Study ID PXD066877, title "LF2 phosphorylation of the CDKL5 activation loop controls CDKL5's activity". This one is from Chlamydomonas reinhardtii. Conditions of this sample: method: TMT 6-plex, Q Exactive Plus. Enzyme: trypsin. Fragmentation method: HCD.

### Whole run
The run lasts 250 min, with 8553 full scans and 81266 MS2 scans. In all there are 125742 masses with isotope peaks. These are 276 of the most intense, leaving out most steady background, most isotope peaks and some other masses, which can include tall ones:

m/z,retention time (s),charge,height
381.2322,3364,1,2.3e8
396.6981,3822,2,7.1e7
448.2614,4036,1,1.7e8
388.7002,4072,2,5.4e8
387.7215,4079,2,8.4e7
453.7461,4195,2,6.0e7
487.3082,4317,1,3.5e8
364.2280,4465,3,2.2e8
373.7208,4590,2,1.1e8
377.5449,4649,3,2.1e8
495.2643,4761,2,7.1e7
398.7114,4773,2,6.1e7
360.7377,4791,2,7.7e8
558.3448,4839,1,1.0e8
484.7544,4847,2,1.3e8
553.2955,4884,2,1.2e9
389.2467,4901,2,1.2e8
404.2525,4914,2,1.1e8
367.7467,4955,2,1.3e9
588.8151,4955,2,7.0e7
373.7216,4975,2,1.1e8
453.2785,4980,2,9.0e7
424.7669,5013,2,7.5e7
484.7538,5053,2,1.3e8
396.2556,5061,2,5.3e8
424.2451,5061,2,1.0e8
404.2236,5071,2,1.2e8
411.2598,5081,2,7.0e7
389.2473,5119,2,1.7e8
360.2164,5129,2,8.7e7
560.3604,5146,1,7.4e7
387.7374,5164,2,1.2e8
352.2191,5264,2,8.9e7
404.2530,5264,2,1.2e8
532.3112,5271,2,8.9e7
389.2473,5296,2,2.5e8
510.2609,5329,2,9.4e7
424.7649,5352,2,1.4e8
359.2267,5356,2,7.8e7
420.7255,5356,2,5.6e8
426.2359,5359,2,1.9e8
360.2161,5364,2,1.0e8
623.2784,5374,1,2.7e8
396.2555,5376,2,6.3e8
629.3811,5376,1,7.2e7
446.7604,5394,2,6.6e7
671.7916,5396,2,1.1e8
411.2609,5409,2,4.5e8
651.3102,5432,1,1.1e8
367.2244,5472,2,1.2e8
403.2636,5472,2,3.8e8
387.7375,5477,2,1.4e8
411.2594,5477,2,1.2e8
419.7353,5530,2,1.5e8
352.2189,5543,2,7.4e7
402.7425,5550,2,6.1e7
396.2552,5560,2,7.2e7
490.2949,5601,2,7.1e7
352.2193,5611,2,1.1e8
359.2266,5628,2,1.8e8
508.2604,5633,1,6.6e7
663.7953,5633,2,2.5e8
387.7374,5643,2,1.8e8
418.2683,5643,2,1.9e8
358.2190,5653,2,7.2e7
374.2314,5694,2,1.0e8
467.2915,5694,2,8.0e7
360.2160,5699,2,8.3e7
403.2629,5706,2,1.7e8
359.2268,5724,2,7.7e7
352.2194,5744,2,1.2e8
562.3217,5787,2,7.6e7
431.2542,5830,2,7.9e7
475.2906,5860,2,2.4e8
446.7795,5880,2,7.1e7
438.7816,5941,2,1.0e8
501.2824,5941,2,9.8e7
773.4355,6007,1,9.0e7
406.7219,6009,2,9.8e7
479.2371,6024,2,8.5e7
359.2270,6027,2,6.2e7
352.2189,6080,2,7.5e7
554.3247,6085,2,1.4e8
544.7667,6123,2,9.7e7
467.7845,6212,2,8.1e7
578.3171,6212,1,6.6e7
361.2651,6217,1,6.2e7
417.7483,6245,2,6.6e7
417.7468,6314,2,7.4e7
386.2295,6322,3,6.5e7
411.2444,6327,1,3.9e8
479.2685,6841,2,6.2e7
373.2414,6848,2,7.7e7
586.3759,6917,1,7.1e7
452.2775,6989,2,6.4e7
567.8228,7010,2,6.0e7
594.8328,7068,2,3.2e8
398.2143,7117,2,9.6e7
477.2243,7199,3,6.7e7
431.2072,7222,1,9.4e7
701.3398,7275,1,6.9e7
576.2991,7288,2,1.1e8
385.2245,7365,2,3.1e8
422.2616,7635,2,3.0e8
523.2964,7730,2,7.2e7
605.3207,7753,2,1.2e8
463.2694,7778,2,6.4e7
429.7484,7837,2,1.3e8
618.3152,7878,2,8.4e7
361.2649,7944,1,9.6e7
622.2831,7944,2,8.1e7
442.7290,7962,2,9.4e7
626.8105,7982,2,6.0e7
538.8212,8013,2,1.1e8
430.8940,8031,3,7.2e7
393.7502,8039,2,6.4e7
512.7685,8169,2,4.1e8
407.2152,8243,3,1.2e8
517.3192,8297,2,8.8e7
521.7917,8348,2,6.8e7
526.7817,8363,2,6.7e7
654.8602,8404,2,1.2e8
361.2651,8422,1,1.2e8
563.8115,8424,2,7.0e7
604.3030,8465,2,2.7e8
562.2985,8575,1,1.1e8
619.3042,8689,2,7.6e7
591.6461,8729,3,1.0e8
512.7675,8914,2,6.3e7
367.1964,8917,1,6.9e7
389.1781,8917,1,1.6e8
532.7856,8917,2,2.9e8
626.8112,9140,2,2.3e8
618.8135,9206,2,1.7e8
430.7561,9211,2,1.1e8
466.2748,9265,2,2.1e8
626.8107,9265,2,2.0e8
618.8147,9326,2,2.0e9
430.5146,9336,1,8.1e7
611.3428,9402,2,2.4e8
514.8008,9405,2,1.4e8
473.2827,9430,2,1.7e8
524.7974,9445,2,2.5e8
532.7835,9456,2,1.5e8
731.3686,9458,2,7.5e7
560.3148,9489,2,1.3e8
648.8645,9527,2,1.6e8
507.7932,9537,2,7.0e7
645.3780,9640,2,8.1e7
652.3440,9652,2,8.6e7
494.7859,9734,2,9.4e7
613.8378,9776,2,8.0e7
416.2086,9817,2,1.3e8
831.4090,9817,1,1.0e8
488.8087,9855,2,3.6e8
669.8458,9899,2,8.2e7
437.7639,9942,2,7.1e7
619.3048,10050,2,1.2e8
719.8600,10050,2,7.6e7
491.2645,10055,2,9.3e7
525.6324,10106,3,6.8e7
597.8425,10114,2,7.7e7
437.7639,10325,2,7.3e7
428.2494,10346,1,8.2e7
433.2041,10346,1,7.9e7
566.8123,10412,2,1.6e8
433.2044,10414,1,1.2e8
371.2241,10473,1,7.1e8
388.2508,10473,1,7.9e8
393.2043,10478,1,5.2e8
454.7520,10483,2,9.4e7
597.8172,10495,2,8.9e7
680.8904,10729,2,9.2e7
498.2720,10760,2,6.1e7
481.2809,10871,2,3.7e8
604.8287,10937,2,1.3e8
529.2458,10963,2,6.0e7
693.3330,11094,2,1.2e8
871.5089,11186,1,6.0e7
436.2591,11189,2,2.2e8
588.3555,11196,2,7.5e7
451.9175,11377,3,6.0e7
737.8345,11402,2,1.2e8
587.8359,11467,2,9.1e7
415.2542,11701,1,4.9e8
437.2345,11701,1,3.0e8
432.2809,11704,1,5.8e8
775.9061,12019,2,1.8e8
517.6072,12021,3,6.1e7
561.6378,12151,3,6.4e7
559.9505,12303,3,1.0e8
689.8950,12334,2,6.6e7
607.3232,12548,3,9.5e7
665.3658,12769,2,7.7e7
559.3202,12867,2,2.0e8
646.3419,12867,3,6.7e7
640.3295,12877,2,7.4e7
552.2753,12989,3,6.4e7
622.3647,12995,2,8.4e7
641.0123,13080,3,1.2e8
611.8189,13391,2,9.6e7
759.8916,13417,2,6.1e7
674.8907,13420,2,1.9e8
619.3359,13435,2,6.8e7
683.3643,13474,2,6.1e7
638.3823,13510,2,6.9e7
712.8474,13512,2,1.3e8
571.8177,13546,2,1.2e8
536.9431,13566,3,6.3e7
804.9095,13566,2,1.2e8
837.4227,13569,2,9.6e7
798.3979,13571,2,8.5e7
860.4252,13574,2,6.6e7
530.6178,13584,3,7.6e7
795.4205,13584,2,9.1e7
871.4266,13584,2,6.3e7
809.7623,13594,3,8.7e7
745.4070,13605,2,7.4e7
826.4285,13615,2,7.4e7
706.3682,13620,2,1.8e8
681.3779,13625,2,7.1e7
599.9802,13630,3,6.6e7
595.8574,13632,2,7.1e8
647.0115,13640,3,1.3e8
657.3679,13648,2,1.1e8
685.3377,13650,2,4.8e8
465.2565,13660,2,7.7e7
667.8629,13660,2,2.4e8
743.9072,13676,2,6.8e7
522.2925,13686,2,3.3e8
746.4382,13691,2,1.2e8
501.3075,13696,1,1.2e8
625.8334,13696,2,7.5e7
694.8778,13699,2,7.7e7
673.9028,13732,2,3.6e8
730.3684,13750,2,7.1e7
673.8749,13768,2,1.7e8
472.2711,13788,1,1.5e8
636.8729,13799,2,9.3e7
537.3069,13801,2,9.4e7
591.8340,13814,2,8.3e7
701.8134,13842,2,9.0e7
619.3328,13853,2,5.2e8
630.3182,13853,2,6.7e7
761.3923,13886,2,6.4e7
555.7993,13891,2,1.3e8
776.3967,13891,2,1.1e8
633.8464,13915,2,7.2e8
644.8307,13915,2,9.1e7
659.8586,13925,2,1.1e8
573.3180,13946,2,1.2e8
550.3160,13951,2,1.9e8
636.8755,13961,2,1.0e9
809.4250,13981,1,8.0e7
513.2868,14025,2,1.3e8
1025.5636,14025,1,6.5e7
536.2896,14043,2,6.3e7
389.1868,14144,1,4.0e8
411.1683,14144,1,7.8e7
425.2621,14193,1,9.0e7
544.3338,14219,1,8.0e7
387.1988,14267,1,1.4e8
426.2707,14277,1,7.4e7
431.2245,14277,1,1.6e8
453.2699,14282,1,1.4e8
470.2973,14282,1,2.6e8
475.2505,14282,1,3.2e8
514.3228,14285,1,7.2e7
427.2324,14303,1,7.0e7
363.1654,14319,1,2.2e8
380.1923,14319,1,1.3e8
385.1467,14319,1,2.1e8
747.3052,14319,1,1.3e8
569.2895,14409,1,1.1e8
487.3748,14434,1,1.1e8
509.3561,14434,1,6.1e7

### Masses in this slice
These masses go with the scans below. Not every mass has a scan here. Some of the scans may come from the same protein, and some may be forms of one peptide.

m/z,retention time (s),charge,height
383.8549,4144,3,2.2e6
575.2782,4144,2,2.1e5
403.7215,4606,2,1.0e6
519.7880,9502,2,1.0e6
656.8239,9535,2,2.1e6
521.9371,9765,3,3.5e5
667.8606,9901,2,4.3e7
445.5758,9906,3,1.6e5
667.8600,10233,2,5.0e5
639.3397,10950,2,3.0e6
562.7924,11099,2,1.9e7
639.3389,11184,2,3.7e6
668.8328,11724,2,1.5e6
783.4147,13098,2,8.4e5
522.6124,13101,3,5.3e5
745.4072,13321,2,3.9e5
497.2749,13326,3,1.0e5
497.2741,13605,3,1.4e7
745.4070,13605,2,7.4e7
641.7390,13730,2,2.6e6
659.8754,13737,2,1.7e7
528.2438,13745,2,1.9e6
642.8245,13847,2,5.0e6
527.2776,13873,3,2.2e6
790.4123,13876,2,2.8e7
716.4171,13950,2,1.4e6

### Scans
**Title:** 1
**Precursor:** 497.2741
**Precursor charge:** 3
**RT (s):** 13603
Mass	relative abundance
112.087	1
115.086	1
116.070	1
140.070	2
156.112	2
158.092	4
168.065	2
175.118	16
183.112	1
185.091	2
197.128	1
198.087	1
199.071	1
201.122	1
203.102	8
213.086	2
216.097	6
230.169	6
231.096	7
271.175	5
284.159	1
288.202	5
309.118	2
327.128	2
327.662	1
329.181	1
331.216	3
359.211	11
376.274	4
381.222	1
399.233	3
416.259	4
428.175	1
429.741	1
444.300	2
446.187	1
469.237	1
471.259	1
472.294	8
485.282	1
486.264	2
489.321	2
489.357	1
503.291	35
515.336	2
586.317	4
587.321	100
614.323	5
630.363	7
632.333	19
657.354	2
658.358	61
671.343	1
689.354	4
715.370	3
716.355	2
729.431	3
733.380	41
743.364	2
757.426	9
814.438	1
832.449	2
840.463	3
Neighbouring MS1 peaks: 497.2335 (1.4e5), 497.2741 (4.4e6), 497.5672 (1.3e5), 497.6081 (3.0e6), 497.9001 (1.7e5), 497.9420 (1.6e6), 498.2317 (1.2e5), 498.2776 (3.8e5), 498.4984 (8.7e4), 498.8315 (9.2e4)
Assignment: (tmt)-ELDAVTESQLR, confident, 99%
From: Dynein-1-alpha heavy chain, flagellar inner arm I1 complex (DHC1, Q9SMH3)
Peak annotations:
  175.118 y1
  288.202 y2
  416.259 y3
  503.291 y4
  632.333 y5
  733.380 y6
  832.449 y7
  359.211 b1
  472.294 b2
  587.321 b3
  658.358 b4
  757.426 b5
  158.092 y1-NH3
  271.175 y2-NH3
  399.233 y3-NH3
  485.282 y4-H2O
  486.264 y4-NH3
  614.323 y5-H2O
  715.370 y6-H2O
  716.355 y6-NH3
  814.438 y7-H2O
  840.463 b6-H2O
  331.216 a1
  444.300 a2
  630.363 a4
  729.431 a5
  183.112 internal VT-H2O
  198.087 internal SQ-H2O
  201.122 internal VT
  203.102 internal TE-CO
  213.086 internal TE-H2O
  216.097 internal SQ
  231.096 internal TE
  329.181 internal SQL
  446.187 internal TESQ
  112.087 imm R-NH3
  230.169 cleaved tag

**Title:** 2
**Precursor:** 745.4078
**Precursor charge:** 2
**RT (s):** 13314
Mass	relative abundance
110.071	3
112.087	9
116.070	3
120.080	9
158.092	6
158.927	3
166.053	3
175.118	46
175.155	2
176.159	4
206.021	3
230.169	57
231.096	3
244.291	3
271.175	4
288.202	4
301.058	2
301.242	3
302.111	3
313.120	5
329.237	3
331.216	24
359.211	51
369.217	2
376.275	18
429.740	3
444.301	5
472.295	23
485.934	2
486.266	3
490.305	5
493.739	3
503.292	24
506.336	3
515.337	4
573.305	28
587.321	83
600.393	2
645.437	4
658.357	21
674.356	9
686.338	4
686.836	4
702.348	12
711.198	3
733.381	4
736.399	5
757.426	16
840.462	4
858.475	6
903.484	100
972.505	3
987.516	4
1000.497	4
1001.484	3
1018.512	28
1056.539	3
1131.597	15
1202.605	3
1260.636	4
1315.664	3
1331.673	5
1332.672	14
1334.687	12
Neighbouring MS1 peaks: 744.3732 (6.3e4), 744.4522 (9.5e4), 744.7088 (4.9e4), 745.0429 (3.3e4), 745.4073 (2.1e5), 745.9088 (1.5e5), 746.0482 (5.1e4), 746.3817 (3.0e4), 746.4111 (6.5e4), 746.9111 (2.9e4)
Same neutral mass as scan 1, at another charge, but 5 min earlier. The peaks in common include that scan's b2, b3, b4, b5, y1, y2, y4 and y6.
Assignment: (tmt)-ELDAVTESQLR, confident, 99%
From: Dynein-1-alpha heavy chain, flagellar inner arm I1 complex (DHC1, Q9SMH3)
Peak annotations:
  175.118 y1
  288.202 y2
  503.292 y4
  733.381 y6
  903.484 y8
  1018.512 y9
  1131.597 y10
  359.211 b1
  472.295 b2
  587.321 b3
  658.357 b4
  757.426 b5
  858.475 b6
  987.516 b7
  1202.605 b9
  158.092 y1-NH3
  271.175 y2-NH3
  486.266 y4-NH3
  1000.497 y9-H2O
  1001.484 y9-NH3
  840.462 b6-H2O
  1056.539 b8-H2O
  331.216 a1
  444.301 a2
  736.399 precursor-H2O(2+)
  231.096 internal TE
  112.087 imm R-NH3
  230.169 cleaved tag

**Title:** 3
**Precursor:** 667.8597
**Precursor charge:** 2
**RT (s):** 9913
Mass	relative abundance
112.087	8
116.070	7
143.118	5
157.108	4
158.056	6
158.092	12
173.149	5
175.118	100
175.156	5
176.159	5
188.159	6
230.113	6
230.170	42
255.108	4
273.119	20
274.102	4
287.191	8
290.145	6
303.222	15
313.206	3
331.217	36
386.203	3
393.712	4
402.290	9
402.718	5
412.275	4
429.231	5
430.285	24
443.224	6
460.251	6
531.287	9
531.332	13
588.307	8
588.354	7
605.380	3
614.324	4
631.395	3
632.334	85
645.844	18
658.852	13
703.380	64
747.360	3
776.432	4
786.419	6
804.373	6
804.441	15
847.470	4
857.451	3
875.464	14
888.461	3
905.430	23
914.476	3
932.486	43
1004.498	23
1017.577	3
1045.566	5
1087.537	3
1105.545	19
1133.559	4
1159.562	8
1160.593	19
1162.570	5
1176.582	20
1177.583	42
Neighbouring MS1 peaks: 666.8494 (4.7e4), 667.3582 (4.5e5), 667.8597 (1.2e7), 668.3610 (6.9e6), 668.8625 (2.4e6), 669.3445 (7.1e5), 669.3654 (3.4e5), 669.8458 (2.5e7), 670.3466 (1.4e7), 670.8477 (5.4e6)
Assignment: (tmt)-TVTGDTAGIDR, confident, 99%
From: Dynein-1-alpha heavy chain, flagellar inner arm I1 complex (DHC1, Q9SMH3)
Peak annotations:
  175.118 y1
  290.145 y2
  460.251 y4
  531.287 y5
  632.334 y6
  747.360 y7
  905.430 y9
  1004.498 y10
  331.217 b1
  430.285 b2
  531.332 b3
  588.354 b4
  703.380 b5
  875.464 b7
  932.486 b8
  1045.566 b9
  1160.593 b10
  157.108 y1-H2O
  158.092 y1-NH3
  273.119 y2-NH3
  386.203 y3-NH3
  443.224 y4-NH3
  614.324 y6-H2O
  412.275 b2-H2O
  786.419 b6-H2O
  857.451 b7-H2O
  914.476 b8-H2O
  303.222 a1
  402.290 a2
  847.470 a7
  1017.577 a9
  658.852 precursor-H2O(2+)
  230.113 internal TAG
  274.102 internal TGD
  112.087 imm R-NH3
  230.170 cleaved tag

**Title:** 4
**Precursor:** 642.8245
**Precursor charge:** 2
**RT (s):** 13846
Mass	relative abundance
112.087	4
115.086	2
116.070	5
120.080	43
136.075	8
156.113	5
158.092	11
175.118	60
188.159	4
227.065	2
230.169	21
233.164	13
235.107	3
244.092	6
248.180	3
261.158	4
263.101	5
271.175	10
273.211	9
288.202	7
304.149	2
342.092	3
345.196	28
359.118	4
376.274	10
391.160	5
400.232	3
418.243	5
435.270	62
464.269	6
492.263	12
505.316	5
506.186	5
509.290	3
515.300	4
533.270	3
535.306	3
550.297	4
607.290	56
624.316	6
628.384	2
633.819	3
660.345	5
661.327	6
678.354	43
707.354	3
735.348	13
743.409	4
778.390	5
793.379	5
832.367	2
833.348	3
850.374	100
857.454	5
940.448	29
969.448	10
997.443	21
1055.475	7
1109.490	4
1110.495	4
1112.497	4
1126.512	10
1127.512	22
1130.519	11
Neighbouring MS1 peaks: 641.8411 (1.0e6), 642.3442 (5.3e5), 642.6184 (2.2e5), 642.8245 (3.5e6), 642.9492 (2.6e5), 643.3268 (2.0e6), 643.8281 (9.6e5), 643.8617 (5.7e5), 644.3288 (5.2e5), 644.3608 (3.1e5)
Assignment: (tmt)-DFDQDFIR, confident, 99%
From: Dynein-1-alpha heavy chain, flagellar inner arm I1 complex (DHC1, Q9SMH3)
Peak annotations:
  175.118 y1
  288.202 y2
  435.270 y3
  550.297 y4
  678.354 y5
  793.379 y6
  940.448 y7
  345.196 b1
  492.263 b2
  607.290 b3
  735.348 b4
  850.374 b5
  997.443 b6
  158.092 y1-NH3
  271.175 y2-NH3
  418.243 y3-NH3
  533.270 y4-NH3
  660.345 y5-H2O
  661.327 y5-NH3
  832.367 b5-H2O
  833.348 b5-NH3
  464.269 a2
  707.354 a4
  969.448 a6
  633.819 precursor-H2O(2+)
  233.164 internal FI-CO
  235.107 internal FD-CO
  244.092 internal DQ
  261.158 internal FI
  263.101 internal FD
  359.118 internal DQD
  391.160 internal FDQ
  506.186 internal FDQD
  112.087 imm R-NH3
  120.080 imm F
  230.169 cleaved tag

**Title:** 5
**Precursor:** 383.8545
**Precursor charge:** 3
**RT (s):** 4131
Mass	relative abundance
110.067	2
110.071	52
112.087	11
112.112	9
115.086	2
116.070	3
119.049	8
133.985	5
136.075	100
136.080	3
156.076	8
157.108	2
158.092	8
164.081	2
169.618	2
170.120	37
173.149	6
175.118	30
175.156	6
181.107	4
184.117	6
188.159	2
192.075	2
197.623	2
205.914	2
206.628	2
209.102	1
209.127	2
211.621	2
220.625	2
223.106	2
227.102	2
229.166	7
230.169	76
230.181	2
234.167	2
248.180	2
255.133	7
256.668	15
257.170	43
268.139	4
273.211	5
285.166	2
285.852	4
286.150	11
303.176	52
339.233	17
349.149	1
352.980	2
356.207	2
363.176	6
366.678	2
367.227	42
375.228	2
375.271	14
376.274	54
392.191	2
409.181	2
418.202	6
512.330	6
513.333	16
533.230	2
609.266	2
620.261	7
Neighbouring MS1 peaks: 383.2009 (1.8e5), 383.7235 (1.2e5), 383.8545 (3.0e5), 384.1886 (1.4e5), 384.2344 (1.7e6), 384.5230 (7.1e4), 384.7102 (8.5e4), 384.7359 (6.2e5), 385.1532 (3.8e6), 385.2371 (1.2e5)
Assignment: (tmt)-HYSDDQR, fairly confident, 90%
From: Dynein-1-alpha heavy chain, flagellar inner arm I1 complex (DHC1, Q9SMH3)
Peak annotations:
  175.118 y1
  303.176 y2
  418.202 y3
  533.230 y4
  620.261 y5
  367.227 b1
  184.117 b1(2+)
  366.678 b4(2+)
  157.108 y1-H2O
  158.092 y1-NH3
  285.166 y2-H2O
  286.150 y2-NH3
  339.233 a1
  110.071 imm H
  112.087 imm R-NH3
  136.075 imm Y
  230.169 cleaved tag

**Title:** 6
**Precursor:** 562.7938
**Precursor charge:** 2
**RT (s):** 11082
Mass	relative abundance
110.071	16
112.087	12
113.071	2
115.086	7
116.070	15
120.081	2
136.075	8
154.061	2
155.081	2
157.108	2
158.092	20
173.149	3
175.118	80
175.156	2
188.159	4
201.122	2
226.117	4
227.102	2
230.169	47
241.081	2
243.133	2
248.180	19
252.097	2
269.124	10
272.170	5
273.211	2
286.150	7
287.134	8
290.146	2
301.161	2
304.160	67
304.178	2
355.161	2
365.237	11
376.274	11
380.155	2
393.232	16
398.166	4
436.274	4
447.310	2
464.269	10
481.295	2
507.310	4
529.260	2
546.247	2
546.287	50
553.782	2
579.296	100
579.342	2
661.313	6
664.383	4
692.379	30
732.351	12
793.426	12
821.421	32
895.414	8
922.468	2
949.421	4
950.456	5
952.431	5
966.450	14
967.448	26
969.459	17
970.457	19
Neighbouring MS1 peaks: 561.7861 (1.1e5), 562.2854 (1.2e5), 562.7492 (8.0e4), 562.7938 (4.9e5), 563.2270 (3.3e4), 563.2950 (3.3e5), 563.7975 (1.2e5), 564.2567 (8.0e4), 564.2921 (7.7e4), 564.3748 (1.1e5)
Assignment: (tmt)-YADLEER, confident, 99%
From: Dynein-1-alpha heavy chain, flagellar inner arm I1 complex (DHC1, Q9SMH3)
Peak annotations:
  175.118 y1
  304.160 y2
  546.287 y4
  661.313 y5
  732.351 y6
  393.232 b1
  464.269 b2
  579.296 b3
  692.379 b4
  821.421 b5
  950.456 b6
  157.108 y1-H2O
  158.092 y1-NH3
  286.150 y2-H2O
  287.134 y2-NH3
  529.260 y4-NH3
  365.237 a1
  436.274 a2
  664.383 a4
  793.426 a5
  922.468 a6
  553.782 precursor-H2O(2+)
  243.133 internal LE
  112.087 imm R-NH3
  136.075 imm Y
  230.169 cleaved tag

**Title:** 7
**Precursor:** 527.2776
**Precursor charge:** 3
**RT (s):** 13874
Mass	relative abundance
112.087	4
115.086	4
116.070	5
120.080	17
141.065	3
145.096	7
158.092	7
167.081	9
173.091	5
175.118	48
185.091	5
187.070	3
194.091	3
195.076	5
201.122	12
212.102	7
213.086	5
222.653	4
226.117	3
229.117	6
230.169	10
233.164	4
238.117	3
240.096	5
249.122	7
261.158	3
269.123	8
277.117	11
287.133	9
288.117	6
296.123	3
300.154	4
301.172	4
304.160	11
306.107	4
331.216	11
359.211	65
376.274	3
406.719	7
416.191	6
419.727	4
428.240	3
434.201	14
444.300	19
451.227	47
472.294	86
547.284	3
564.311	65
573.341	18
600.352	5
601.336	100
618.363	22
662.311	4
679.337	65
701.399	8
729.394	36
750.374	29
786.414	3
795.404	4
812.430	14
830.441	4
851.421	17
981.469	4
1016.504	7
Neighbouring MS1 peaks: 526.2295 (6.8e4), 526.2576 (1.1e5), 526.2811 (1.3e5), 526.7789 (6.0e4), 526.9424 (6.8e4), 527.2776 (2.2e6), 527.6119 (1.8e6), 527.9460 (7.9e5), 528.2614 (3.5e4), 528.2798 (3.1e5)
Assignment: (tmt)-EIEQTADIFER, confident, 99%
From: Dynein-1-alpha heavy chain, flagellar inner arm I1 complex (DHC1, Q9SMH3)
Peak annotations:
  175.118 y1
  304.160 y2
  451.227 y3
  226.117 y3(2+)
  564.311 y4
  679.337 y5
  750.374 y6
  851.421 y7
  359.211 b1
  472.294 b2
  601.336 b3
  729.394 b4
  830.441 b5
  1016.504 b7
  158.092 y1-NH3
  287.133 y2-NH3
  434.201 y3-NH3
  547.284 y4-NH3
  662.311 y5-NH3
  812.430 b5-H2O
  331.216 a1
  444.300 a2
  573.341 a3
  701.399 a4
  145.096 internal TA-CO
  173.091 internal TA
  187.070 internal AD
  201.122 internal DI-CO
  229.117 internal DI
  233.164 internal IF-CO
  249.122 internal FE-CO
  261.158 internal IF
  277.117 internal FE
  288.117 internal TAD
  300.154 internal ADI
  112.087 imm R-NH3
  120.080 imm F
  230.169 cleaved tag

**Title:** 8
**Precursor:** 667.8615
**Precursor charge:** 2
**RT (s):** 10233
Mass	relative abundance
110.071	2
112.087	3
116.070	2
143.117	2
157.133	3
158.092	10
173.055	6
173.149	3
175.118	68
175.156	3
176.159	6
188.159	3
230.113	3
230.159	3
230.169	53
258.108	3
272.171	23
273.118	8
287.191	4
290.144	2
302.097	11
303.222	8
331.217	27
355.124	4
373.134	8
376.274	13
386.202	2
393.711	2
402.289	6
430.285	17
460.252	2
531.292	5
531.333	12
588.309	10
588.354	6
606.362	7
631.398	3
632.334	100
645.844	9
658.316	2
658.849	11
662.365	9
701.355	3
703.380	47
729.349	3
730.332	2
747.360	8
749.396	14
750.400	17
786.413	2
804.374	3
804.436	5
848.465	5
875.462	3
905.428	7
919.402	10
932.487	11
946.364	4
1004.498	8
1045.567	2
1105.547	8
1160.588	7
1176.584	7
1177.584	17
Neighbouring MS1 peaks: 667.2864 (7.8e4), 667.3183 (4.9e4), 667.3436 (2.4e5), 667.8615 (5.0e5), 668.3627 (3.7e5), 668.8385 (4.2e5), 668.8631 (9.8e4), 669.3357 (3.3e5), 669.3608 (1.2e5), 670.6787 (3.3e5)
Same precursor as scan 3, but 5 min later. Shared peaks include that scan's y1, y2, y4, y5, y6, y7, y9 and y10.
Assignment: (tmt)-TVTGDTAGIDR, confident, 99%
From: Dynein-1-alpha heavy chain, flagellar inner arm I1 complex (DHC1, Q9SMH3)
Peak annotations:
  175.118 y1
  290.144 y2
  460.252 y4
  531.292 y5
  632.334 y6
  747.360 y7
  804.374 y8
  905.428 y9
  1004.498 y10
  331.217 b1
  430.285 b2
  531.333 b3
  588.354 b4
  703.380 b5
  804.436 b6
  875.462 b7
  932.487 b8
  1045.567 b9
  1160.588 b10
  158.092 y1-NH3
  273.118 y2-NH3
  386.202 y3-NH3
  729.349 y7-H2O
  730.332 y7-NH3
  786.413 b6-H2O
  303.222 a1
  402.289 a2
  658.849 precursor-H2O(2+)
  173.055 internal GD
  230.113 internal TAG
  112.087 imm R-NH3
  230.169 cleaved tag

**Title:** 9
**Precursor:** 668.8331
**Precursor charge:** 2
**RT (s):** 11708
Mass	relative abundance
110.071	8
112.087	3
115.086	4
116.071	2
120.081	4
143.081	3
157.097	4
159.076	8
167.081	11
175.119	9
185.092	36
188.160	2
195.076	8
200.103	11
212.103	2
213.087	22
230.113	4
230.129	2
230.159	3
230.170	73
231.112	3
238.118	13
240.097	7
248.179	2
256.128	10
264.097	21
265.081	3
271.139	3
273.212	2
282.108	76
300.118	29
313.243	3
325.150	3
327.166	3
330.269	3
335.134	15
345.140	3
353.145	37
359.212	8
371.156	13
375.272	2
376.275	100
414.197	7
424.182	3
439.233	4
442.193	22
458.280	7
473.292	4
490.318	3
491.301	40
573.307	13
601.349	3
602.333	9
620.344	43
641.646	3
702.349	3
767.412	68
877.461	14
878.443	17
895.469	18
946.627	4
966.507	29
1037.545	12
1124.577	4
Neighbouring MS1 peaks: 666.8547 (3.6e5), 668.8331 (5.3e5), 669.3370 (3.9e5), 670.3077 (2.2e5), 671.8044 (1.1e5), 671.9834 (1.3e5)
Assignment: DPSAAQFEDK(tmt), confident, 99%
From: Dynein-1-alpha heavy chain, flagellar inner arm I1 complex (DHC1, Q9SMH3)
Peak annotations:
  376.275 y1
  491.301 y2
  620.344 y3
  767.412 y4
  895.469 y5
  966.507 y6
  1037.545 y7
  1124.577 y8
  213.087 b2
  300.118 b3
  371.156 b4
  442.193 b5
  473.292 y2-H2O
  602.333 y3-H2O
  877.461 y5-H2O
  878.443 y5-NH3
  439.233 y5-H2O(2+)
  195.076 b2-H2O
  282.108 b3-H2O
  353.145 b4-H2O
  424.182 b5-H2O
  185.092 a2
  414.197 a5
  115.086 internal AA-CO
  143.081 internal AA
  159.076 internal SA
  200.103 internal AQ
  212.103 internal SAA-H2O
  230.113 internal SAA
  238.118 internal PSA-H2O
  256.128 internal PSA
  271.139 internal AAQ
  327.166 internal PSAA
  120.081 imm F
  230.170 cleaved tag

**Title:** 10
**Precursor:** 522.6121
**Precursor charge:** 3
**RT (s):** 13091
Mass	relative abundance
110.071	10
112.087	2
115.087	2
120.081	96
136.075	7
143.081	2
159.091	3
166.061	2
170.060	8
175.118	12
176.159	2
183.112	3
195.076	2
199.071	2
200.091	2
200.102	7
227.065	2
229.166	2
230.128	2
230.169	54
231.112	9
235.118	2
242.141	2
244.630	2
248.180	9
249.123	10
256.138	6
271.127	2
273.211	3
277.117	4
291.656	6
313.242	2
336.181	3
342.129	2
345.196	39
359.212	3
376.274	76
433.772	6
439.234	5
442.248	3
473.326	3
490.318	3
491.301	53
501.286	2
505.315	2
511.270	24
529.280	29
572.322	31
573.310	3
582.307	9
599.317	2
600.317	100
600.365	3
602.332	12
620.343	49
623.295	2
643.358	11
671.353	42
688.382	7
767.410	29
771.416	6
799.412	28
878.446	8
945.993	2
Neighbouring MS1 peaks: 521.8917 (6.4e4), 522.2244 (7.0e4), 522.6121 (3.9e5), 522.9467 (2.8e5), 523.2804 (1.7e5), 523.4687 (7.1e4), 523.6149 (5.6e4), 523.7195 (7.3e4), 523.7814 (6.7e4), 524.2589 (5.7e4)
Relative to scan 9, this peptide measures about 229.16 Da heavier. Recurring here: scan 9's y1, y2, y3 and y4. Moved by the same mass: scan 9's b2 to 442.248, b3 to 529.280, b4 to 600.317, b5 to 671.353.
Assignment: (tmt)-DPSAAQFEDK(tmt), confident, 99%
From: Dynein-1-alpha heavy chain, flagellar inner arm I1 complex (DHC1, Q9SMH3)
Peak annotations:
  376.274 y1
  491.301 y2
  620.343 y3
  767.410 y4
  345.196 b1
  442.248 b2
  529.280 b3
  600.317 b4
  671.353 b5
  799.412 b6
  602.332 y3-H2O
  878.446 y5-NH3
  439.234 y5-H2O(2+)
  511.270 b3-H2O
  582.307 b4-H2O
  501.286 a3
  572.322 a4
  643.358 a5
  771.416 a6
  115.087 internal AA-CO
  143.081 internal AA
  200.102 internal AQ
  249.123 internal FE-CO
  277.117 internal FE
  120.081 imm F
  230.169 cleaved tag

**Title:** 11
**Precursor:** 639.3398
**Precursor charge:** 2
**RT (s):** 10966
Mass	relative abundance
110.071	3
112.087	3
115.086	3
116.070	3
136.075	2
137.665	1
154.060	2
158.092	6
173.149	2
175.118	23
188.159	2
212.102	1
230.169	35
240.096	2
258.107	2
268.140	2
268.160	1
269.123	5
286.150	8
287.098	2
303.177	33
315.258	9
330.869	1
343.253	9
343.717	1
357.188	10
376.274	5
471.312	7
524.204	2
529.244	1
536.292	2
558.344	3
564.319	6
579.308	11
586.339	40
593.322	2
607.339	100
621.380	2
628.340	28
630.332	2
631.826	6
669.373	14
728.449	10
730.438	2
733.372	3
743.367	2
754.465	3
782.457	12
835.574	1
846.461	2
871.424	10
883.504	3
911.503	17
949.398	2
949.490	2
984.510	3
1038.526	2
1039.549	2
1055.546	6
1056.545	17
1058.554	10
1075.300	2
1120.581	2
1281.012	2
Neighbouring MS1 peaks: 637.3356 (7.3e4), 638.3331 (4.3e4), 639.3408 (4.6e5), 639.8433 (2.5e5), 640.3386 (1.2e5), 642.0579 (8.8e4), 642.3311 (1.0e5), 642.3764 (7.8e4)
Assignment: (tmt)-LQDM(ox)IEQR, confident, 99%
From: Dynein-1-alpha heavy chain, flagellar inner arm I1 complex (DHC1, Q9SMH3)
Peak annotations:
  175.118 y1
  303.177 y2
  343.253 b1
  471.312 b2
  586.339 b3
  733.372 b4
  846.461 b5
  158.092 y1-NH3
  286.150 y2-NH3
  628.340 y5-CH4SO
  743.367 y6-CH4SO
  871.424 y7-CH4SO
  669.373 b4-CH4SO
  782.457 b5-CH4SO
  911.503 b6-CH4SO
  315.258 a1
  558.344 a3
  607.339 precursor-CH4SO(2+)
  630.332 precursor-H2O(2+)
  112.087 imm R-NH3
  230.169 cleaved tag

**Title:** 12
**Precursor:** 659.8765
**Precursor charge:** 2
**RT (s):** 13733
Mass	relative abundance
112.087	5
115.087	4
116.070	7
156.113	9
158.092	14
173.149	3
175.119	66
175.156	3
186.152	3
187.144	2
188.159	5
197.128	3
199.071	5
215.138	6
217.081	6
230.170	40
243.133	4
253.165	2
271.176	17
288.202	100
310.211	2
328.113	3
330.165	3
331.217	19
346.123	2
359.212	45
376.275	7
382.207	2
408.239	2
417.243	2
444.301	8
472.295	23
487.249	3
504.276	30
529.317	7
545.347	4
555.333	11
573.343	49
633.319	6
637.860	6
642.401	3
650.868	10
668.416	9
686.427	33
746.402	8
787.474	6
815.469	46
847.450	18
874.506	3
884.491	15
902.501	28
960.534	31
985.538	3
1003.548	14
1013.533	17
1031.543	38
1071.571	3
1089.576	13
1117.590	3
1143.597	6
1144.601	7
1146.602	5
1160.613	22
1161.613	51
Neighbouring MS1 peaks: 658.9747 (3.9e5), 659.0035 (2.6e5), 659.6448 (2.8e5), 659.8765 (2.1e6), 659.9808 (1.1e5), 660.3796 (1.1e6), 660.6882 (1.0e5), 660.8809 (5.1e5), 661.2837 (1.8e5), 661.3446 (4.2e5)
Assignment: (tmt)-ELTIESEIR, confident, 99%
From: Dynein-1-alpha heavy chain, flagellar inner arm I1 complex (DHC1, Q9SMH3)
Peak annotations:
  175.119 y1
  288.202 y2
  417.243 y3
  504.276 y4
  633.319 y5
  746.402 y6
  847.450 y7
  960.534 y8
  359.212 b1
  472.295 b2
  573.343 b3
  686.427 b4
  815.469 b5
  902.501 b6
  1031.543 b7
  158.092 y1-NH3
  271.176 y2-NH3
  487.249 y4-NH3
  555.333 b3-H2O
  668.416 b4-H2O
  884.491 b6-H2O
  1013.533 b7-H2O
  331.217 a1
  444.301 a2
  545.347 a3
  787.474 a5
  874.506 a6
  1003.548 a7
  650.868 precursor-H2O(2+)
  187.144 internal LT-CO
  197.128 internal LT-H2O
  199.071 internal ES-H2O
  215.138 internal LT
  217.081 internal ES
  243.133 internal IE
  328.113 internal ESE-H2O
  330.165 internal IES
  346.123 internal ESE
  112.087 imm R-NH3
  230.170 cleaved tag

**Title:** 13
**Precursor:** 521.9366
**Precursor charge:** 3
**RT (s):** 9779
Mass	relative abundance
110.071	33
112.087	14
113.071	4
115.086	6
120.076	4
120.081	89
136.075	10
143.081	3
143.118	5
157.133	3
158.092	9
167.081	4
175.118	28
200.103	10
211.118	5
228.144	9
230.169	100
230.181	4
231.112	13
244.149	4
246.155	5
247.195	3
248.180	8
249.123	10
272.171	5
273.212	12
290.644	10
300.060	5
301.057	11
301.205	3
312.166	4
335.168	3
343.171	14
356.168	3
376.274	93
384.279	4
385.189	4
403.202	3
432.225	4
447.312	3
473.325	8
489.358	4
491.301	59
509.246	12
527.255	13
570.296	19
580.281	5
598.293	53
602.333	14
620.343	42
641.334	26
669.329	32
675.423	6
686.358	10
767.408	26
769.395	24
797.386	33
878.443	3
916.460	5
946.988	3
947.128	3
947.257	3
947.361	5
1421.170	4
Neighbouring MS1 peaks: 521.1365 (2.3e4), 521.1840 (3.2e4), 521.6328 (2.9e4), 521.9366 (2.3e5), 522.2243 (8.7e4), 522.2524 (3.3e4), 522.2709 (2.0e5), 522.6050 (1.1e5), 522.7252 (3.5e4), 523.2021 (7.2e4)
Against scan 10, the neutral mass is about 2.03 Da lighter. Shared peaks include scan 10's y1, y2, y3 and y4. Shifted by that mass: that scan's b1 to 343.171 (b3 here), b3 to 527.255 (b5 here), b4 to 598.293 (b6 here), b5 to 669.329 (b7 here), b6 to 797.386 (b8 here).
Assignment: ARDPSAAQFEDK(tmt), confident, 99%
From: Dynein-1-alpha heavy chain, flagellar inner arm I1 complex (DHC1, Q9SMH3)
Peak annotations:
  376.274 y1
  491.301 y2
  246.155 y2(2+)
  620.343 y3
  767.408 y4
  228.144 b2
  343.171 b3
  527.255 b5
  598.293 b6
  669.329 b7
  335.168 b7(2+)
  797.386 b8
  602.333 y3-H2O
  878.443 y5-NH3
  211.118 b2-NH3
  509.246 b5-H2O
  580.281 b6-H2O
  290.644 b6-H2O(2+)
  570.296 a6
  641.334 a7
  769.395 a8
  115.086 internal AA-CO
  143.081 internal AA
  200.103 internal AQ
  112.087 imm R-NH3
  120.081 imm F
  230.169 cleaved tag

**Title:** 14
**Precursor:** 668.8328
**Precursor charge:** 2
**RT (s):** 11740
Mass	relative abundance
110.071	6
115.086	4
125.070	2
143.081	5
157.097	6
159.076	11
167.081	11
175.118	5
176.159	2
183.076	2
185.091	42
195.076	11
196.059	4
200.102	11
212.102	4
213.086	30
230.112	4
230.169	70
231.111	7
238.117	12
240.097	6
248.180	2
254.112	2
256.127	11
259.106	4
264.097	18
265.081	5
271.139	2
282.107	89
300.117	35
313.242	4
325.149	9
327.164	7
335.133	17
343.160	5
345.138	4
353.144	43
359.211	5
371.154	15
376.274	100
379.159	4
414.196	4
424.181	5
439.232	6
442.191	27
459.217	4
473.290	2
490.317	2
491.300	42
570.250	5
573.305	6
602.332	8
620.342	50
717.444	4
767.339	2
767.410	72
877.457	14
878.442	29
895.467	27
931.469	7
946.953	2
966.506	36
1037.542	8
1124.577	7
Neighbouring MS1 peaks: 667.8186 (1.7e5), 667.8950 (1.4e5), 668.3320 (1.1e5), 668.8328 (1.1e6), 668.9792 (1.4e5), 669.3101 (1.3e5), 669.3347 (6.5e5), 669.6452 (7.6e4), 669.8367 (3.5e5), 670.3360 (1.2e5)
Same precursor as scan 9. Recurring here: that scan's y1, y2, y3, y4, y5, y6, y7 and y8.
Assignment: DPSAAQFEDK(tmt), confident, 99%
From: Dynein-1-alpha heavy chain, flagellar inner arm I1 complex (DHC1, Q9SMH3)
Peak annotations:
  376.274 y1
  491.300 y2
  620.342 y3
  767.410 y4
  895.467 y5
  966.506 y6
  1037.542 y7
  1124.577 y8
  213.086 b2
  300.117 b3
  371.154 b4
  442.191 b5
  570.250 b6
  473.290 y2-H2O
  602.332 y3-H2O
  877.457 y5-H2O
  878.442 y5-NH3
  439.232 y5-H2O(2+)
  195.076 b2-H2O
  282.107 b3-H2O
  353.144 b4-H2O
  424.181 b5-H2O
  185.091 a2
  343.160 a4
  414.196 a5
  115.086 internal AA-CO
  143.081 internal AA
  159.076 internal SA
  200.102 internal AQ
  212.102 internal SAA-H2O
  230.112 internal SAA
  238.117 internal PSA-H2O
  256.127 internal PSA
  271.139 internal AAQ
  327.164 internal PSAA
  230.169 cleaved tag

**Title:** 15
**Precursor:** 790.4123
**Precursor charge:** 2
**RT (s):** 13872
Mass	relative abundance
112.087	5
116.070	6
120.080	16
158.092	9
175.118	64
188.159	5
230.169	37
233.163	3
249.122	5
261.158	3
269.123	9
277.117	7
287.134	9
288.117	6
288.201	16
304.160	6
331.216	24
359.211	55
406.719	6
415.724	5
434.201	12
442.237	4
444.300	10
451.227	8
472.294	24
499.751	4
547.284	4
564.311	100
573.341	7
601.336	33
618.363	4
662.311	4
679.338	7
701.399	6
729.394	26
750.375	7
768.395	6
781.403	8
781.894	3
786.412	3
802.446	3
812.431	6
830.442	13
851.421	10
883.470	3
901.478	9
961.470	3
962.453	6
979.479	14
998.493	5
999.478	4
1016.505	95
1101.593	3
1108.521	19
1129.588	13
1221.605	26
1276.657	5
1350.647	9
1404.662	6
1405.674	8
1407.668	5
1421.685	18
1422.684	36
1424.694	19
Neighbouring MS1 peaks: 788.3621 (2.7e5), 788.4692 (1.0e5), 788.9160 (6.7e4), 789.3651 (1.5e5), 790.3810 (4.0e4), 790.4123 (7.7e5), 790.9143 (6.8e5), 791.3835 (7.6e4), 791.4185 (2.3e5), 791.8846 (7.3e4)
Same neutral mass as scan 7, at another charge and at about the same time. The peaks in common include scan 7's b7, y1, y2, y3, y4, y5, y6 and y7.
Assignment: (tmt)-EIEQTADIFER, confident, 99%
From: Dynein-1-alpha heavy chain, flagellar inner arm I1 complex (DHC1, Q9SMH3)
Peak annotations:
  175.118 y1
  304.160 y2
  451.227 y3
  564.311 y4
  679.338 y5
  750.375 y6
  851.421 y7
  979.479 y8
  1108.521 y9
  1221.605 y10
  359.211 b1
  472.294 b2
  601.336 b3
  729.394 b4
  830.442 b5
  901.478 b6
  1016.505 b7
  1129.588 b8
  1276.657 b9
  158.092 y1-NH3
  287.134 y2-NH3
  434.201 y3-NH3
  547.284 y4-NH3
  662.311 y5-NH3
  961.470 y8-H2O
  962.453 y8-NH3
  812.431 b5-H2O
  883.470 b6-H2O
  998.493 b7-H2O
  999.478 b7-NH3
  331.216 a1
  444.300 a2
  573.341 a3
  701.399 a4
  802.446 a5
  1101.593 a8
  781.403 precursor-H2O(2+)
  781.894 precursor-NH3(2+)
  233.163 internal IF-CO
  249.122 internal FE-CO
  261.158 internal IF
  277.117 internal FE
  288.117 internal TAD
  112.087 imm R-NH3
  120.080 imm F
  230.169 cleaved tag

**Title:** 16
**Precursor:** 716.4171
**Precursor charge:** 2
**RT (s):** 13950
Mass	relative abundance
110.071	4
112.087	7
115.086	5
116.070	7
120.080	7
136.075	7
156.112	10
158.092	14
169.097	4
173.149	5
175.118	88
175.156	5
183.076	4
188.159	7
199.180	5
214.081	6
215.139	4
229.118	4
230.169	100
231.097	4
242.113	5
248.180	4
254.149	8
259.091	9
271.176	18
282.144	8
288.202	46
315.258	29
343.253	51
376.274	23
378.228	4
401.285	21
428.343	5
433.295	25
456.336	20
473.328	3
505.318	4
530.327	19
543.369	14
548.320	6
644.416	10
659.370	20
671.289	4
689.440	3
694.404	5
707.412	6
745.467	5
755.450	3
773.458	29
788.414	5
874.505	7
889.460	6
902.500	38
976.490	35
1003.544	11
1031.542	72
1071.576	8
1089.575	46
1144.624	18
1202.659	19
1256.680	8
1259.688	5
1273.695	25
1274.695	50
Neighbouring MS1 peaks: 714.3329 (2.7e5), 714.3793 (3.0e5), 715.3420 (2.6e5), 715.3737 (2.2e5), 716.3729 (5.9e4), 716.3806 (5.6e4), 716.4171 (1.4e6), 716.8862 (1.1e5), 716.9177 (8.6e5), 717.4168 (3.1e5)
Assignment: (tmt)-LLSTEEEIIR, confident, 99%
From: Dynein-1-alpha heavy chain, flagellar inner arm I1 complex (DHC1, Q9SMH3)
Peak annotations:
  175.118 y1
  288.202 y2
  401.285 y3
  530.327 y4
  659.370 y5
  788.414 y6
  889.460 y7
  976.490 y8
  1089.575 y9
  343.253 b1
  456.336 b2
  543.369 b3
  644.416 b4
  773.458 b5
  902.500 b6
  1031.542 b7
  1144.624 b8
  158.092 y1-NH3
  271.176 y2-NH3
  755.450 b5-H2O
  315.258 a1
  428.343 a2
  745.467 a5
  874.505 a6
  1003.544 a7
  707.412 precursor-H2O(2+)
  231.097 internal TE
  259.091 internal EE
  112.087 imm R-NH3
  230.169 cleaved tag

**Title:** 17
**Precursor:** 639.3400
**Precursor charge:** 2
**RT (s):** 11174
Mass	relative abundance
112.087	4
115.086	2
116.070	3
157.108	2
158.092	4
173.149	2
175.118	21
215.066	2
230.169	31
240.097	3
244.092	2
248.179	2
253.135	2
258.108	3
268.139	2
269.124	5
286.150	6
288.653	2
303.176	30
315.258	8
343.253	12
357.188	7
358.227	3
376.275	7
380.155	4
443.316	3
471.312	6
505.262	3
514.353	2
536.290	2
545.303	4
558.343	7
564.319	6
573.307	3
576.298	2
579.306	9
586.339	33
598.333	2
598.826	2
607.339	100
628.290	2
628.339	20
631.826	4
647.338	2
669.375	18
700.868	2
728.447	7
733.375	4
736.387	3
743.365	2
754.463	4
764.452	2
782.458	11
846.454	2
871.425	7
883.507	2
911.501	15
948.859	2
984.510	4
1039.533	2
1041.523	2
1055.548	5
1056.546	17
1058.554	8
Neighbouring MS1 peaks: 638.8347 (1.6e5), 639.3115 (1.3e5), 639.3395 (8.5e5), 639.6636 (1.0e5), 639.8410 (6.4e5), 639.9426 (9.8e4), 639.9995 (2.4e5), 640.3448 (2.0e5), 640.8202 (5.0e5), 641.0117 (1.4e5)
The same precursor as scan 11, but 3 min later. The peaks in common include that scan's b1, b2, b3, b4, b5, y1 and y2.
Assignment: (tmt)-LQDM(ox)IEQR, confident, 99%
From: Dynein-1-alpha heavy chain, flagellar inner arm I1 complex (DHC1, Q9SMH3)
Peak annotations:
  175.118 y1
  303.176 y2
  545.303 y4
  343.253 b1
  471.312 b2
  586.339 b3
  733.375 b4
  846.454 b5
  157.108 y1-H2O
  158.092 y1-NH3
  286.150 y2-NH3
  628.339 y5-CH4SO
  743.365 y6-CH4SO
  871.425 y7-CH4SO
  669.375 b4-CH4SO
  782.458 b5-CH4SO
  911.501 b6-CH4SO
  315.258 a1
  443.316 a2
  558.343 a3
  607.339 precursor-CH4SO(2+)
  112.087 imm R-NH3
  230.169 cleaved tag

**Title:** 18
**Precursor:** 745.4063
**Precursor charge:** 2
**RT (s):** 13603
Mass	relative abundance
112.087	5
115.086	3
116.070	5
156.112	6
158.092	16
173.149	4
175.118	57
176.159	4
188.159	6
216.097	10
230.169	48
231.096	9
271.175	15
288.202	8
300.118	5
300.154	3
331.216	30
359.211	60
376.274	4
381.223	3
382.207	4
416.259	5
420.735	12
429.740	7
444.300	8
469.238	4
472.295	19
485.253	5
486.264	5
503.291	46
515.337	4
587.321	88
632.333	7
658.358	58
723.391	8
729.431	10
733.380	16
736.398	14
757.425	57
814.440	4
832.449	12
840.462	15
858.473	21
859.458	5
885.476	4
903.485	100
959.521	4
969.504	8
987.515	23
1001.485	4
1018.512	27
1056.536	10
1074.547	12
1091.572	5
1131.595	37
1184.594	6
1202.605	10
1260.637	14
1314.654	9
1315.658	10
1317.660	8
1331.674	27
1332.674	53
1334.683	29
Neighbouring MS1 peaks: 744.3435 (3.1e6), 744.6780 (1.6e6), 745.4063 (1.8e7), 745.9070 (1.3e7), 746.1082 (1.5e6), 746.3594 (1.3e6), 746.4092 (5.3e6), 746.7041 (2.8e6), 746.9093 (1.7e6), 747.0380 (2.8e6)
The same neutral mass as scan 1, in a different charge state and at about the same time. Recurring here: that scan's b5, y1, y2, y3, y4, y5, y6 and y7.
Assignment: (tmt)-ELDAVTESQLR, confident, 99%
From: Dynein-1-alpha heavy chain, flagellar inner arm I1 complex (DHC1, Q9SMH3)
Peak annotations:
  175.118 y1
  288.202 y2
  416.259 y3
  503.291 y4
  632.333 y5
  733.380 y6
  832.449 y7
  903.485 y8
  1018.512 y9
  1131.595 y10
  359.211 b1
  472.295 b2
  587.321 b3
  658.358 b4
  757.425 b5
  858.473 b6
  987.515 b7
  1074.547 b8
  1202.605 b9
  158.092 y1-NH3
  271.175 y2-NH3
  486.264 y4-NH3
  814.440 y7-H2O
  885.476 y8-H2O
  1001.485 y9-NH3
  840.462 b6-H2O
  969.504 b7-H2O
  1056.536 b8-H2O
  1184.594 b9-H2O
  331.216 a1
  444.300 a2
  729.431 a5
  959.521 a7
  736.398 precursor-H2O(2+)
  216.097 internal SQ
  231.096 internal TE
  300.154 internal LDA
  112.087 imm R-NH3
  230.169 cleaved tag

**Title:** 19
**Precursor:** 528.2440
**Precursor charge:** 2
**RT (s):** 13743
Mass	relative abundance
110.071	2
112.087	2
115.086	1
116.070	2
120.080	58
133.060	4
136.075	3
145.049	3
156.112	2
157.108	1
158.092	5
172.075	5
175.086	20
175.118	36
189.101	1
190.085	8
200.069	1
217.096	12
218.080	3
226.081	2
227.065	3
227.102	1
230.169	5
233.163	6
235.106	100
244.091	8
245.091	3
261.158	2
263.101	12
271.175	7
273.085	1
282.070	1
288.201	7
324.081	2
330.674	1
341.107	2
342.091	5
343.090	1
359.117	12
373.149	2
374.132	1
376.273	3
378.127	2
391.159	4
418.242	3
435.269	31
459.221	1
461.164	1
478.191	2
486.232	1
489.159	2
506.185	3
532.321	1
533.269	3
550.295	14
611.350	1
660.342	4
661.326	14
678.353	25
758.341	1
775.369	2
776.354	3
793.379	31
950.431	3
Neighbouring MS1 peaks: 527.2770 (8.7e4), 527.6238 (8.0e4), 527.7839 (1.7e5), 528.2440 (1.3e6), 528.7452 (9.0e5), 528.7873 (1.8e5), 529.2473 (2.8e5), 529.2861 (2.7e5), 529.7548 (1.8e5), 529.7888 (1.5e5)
Relative to scan 4, the neutral mass is about 229.16 Da lighter. The peaks in common include scan 4's y1, y2, y3, y4, y5 and y6. Shifted by that mass: scan 4's b2 to 263.101, b3 to 378.127, b4 to 506.185.
Assignment: DFDQDFIR, confident, 99%
From: Dynein-1-alpha heavy chain, flagellar inner arm I1 complex (DHC1, Q9SMH3)
Peak annotations:
  175.118 y1
  288.201 y2
  435.269 y3
  550.295 y4
  678.353 y5
  793.379 y6
  263.101 b2
  378.127 b3
  506.185 b4
  157.108 y1-H2O
  158.092 y1-NH3
  271.175 y2-NH3
  418.242 y3-NH3
  533.269 y4-NH3
  660.342 y5-H2O
  661.326 y5-NH3
  330.674 y5-H2O(2+)
  775.369 y6-H2O
  776.354 y6-NH3
  245.091 b2-H2O
  489.159 b4-NH3
  235.106 a2
  478.191 a4
  233.163 internal FI-CO
  244.091 internal DQ
  261.158 internal FI
  359.117 internal DQD
  391.159 internal FDQ
  112.087 imm R-NH3
  120.080 imm F

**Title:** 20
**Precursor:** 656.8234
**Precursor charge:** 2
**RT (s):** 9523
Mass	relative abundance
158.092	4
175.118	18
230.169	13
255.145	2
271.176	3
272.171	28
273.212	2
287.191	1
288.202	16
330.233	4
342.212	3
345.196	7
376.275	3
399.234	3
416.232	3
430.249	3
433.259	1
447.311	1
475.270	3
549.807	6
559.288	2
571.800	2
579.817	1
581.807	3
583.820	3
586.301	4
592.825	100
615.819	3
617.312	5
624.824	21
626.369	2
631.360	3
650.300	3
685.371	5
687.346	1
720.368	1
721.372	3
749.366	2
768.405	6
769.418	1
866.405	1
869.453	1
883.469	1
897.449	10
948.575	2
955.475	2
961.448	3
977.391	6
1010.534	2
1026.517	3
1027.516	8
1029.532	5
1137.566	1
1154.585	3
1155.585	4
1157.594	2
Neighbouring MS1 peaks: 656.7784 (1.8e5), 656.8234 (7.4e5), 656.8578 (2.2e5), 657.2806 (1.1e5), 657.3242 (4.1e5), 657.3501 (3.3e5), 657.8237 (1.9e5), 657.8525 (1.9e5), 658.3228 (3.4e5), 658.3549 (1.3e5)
Assignment: (tmt)-GESM(ox)VM(ox)ELR, leaning, 75%
From: Dynein-1-alpha heavy chain, flagellar inner arm I1 complex (DHC1, Q9SMH3), if the peptide is right
Peak annotations:
  175.118 y1
  288.202 y2
  287.191 b1
  416.232 b2
  650.300 b4
  749.366 b5
  158.092 y1-NH3
  271.176 y2-NH3
  399.234 y3-H2O
  586.301 b4-CH4SO
  685.371 b5-CH4SO
  961.448 b7-CH4SO
  475.270 a3
  721.372 a5
  624.824 precursor-CH4SO(2+)
  230.169 cleaved tag

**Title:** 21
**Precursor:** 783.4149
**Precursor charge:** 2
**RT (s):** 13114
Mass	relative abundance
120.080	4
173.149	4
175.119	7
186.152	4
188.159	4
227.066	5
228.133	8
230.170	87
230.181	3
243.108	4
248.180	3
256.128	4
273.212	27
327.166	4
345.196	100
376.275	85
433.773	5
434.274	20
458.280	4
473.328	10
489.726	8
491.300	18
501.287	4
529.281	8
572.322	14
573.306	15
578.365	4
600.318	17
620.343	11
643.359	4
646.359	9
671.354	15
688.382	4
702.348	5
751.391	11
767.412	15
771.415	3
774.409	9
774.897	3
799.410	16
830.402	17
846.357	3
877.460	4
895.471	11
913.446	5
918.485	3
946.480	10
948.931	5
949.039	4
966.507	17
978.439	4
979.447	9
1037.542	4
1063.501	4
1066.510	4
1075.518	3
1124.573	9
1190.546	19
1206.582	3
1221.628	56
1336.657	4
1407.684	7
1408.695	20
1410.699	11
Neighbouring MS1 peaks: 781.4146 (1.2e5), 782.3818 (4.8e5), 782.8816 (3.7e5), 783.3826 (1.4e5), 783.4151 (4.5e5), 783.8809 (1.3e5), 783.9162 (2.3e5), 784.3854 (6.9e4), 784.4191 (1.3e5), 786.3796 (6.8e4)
Same neutral mass as scan 10, at another charge and at about the same time. The peaks in common include scan 10's b3, b4, b5, b6, y1, y2, y3 and y4.
Assignment: (tmt)-DPSAAQFEDK(tmt), confident, 99%
From: Dynein-1-alpha heavy chain, flagellar inner arm I1 complex (DHC1, Q9SMH3)
Peak annotations:
  376.275 y1
  491.300 y2
  620.343 y3
  767.412 y4
  895.471 y5
  966.507 y6
  1037.542 y7
  1124.573 y8
  1221.628 y9
  345.196 b1
  529.281 b3
  600.318 b4
  671.354 b5
  799.410 b6
  946.480 b7
  1075.518 b8
  1190.546 b9
  877.460 y5-H2O
  501.287 a3
  572.322 a4
  643.359 a5
  771.415 a6
  918.485 a7
  774.409 precursor-H2O(2+)
  774.897 precursor-NH3(2+)
  256.128 internal PSA
  327.166 internal PSAA
  120.080 imm F
  230.170 cleaved tag

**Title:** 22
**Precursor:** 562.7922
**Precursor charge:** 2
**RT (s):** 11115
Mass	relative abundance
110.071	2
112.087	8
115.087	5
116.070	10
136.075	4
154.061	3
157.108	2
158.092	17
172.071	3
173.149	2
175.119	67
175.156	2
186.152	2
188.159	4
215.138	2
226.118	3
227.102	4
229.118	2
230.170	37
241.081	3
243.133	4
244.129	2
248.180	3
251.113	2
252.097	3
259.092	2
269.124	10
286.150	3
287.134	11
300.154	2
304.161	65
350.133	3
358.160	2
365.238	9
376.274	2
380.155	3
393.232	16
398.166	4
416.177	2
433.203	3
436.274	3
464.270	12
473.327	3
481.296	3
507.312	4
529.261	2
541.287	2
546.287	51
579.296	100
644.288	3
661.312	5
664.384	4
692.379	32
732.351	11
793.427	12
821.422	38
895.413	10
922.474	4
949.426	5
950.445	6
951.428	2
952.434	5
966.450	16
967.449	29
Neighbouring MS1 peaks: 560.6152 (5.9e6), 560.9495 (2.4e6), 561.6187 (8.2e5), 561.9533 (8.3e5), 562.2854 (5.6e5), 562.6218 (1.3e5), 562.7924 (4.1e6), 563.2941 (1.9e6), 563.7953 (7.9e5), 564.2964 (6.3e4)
Same precursor as scan 6. Shared peaks include that scan's b3, b4, b5, y1, y2, y4, y5 and y6.
Assignment: (tmt)-YADLEER, confident, 99%
From: Dynein-1-alpha heavy chain, flagellar inner arm I1 complex (DHC1, Q9SMH3)
Peak annotations:
  175.119 y1
  304.161 y2
  433.203 y3
  546.287 y4
  661.312 y5
  732.351 y6
  393.232 b1
  464.270 b2
  579.296 b3
  692.379 b4
  821.422 b5
  157.108 y1-H2O
  158.092 y1-NH3
  286.150 y2-H2O
  287.134 y2-NH3
  416.177 y3-NH3
  529.261 y4-NH3
  644.288 y5-NH3
  365.238 a1
  436.274 a2
  664.384 a4
  793.427 a5
  215.138 internal LE-CO
  229.118 internal DL
  241.081 internal EE-H2O
  243.133 internal LE
  259.092 internal EE
  300.154 internal ADL
  358.160 internal DLE
  112.087 imm R-NH3
  136.075 imm Y
  230.170 cleaved tag

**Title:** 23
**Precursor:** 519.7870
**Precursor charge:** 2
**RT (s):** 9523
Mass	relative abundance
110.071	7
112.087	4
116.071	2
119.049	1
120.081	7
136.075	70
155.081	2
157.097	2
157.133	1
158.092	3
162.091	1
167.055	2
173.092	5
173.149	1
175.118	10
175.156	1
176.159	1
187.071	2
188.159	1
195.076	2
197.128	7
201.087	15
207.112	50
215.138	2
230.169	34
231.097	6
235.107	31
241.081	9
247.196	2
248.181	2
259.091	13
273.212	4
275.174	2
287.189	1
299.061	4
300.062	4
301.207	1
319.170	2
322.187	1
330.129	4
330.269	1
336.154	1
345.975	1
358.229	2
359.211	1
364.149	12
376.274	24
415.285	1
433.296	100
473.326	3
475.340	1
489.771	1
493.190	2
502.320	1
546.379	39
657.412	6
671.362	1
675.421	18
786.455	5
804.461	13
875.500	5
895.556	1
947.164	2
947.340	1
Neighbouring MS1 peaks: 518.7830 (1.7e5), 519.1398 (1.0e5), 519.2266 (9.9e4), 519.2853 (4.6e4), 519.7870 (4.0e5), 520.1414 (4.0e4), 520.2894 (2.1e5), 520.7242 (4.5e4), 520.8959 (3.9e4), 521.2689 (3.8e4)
Assignment: YAEEIGK(tmt), confident, 99%
From: Dynein-1-alpha heavy chain, flagellar inner arm I1 complex (DHC1, Q9SMH3)
Peak annotations:
  376.274 y1
  433.296 y2
  546.379 y3
  675.421 y4
  804.461 y5
  875.500 y6
  235.107 b2
  364.149 b3
  493.190 b4
  415.285 y2-H2O
  657.412 y4-H2O
  786.455 y5-H2O
  207.112 a2
  336.154 a3
  173.092 internal AE-CO
  201.087 internal AE
  231.097 internal EE-CO
  241.081 internal EE-H2O
  259.091 internal EE
  330.129 internal AEE
  136.075 imm Y
  230.169 cleaved tag

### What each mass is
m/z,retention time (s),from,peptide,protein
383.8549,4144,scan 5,(tmt)-HYSDDQR,DHC1
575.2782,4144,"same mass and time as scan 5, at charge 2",(tmt)-HYSDDQR,DHC1
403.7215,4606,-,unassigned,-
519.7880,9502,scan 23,YAEEIGK(tmt),DHC1
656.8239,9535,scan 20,(tmt)-GESM(ox)VM(ox)ELR (uncertain),"DHC1, if the peptide is right"
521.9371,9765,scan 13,ARDPSAAQFEDK(tmt),DHC1
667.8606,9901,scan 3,(tmt)-TVTGDTAGIDR,DHC1
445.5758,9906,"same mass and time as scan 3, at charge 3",(tmt)-TVTGDTAGIDR,DHC1
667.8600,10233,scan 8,(tmt)-TVTGDTAGIDR,DHC1
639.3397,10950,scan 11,(tmt)-LQDM(ox)IEQR,DHC1
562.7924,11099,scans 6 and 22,(tmt)-YADLEER,DHC1
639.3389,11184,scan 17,(tmt)-LQDM(ox)IEQR,DHC1
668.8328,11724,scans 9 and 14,DPSAAQFEDK(tmt),DHC1
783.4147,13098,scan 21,(tmt)-DPSAAQFEDK(tmt),DHC1
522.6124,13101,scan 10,(tmt)-DPSAAQFEDK(tmt),DHC1
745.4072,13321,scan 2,(tmt)-ELDAVTESQLR,DHC1
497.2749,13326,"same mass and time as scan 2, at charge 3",(tmt)-ELDAVTESQLR,DHC1
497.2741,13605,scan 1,(tmt)-ELDAVTESQLR,DHC1
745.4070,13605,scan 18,(tmt)-ELDAVTESQLR,DHC1
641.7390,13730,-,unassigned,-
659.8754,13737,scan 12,(tmt)-ELTIESEIR,DHC1
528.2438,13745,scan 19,DFDQDFIR,DHC1
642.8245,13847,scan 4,(tmt)-DFDQDFIR,DHC1
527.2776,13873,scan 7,(tmt)-EIEQTADIFER,DHC1
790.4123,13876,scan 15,(tmt)-EIEQTADIFER,DHC1
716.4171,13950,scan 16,(tmt)-LLSTEEEIIR,DHC1

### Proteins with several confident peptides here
- Scans 1, 2, 3, 4, 5, 6, 7, 8, 9, 10, 11, 12, 13, 14, 15, 16, 17, 18, 19, 21, 22 and 23: 12 peptides of Dynein-1-alpha heavy chain, flagellar inner arm I1 complex (DHC1, Q9SMH3). These scans cover residues 446-452, 560-570, 667-677, 712-721, 996-1003, 1137-1148, 1165-1172, 1199-1209, 1250-1256, 1507-1513 and 1521-1529 of its 4625 residues. Scan 20 may belong here too.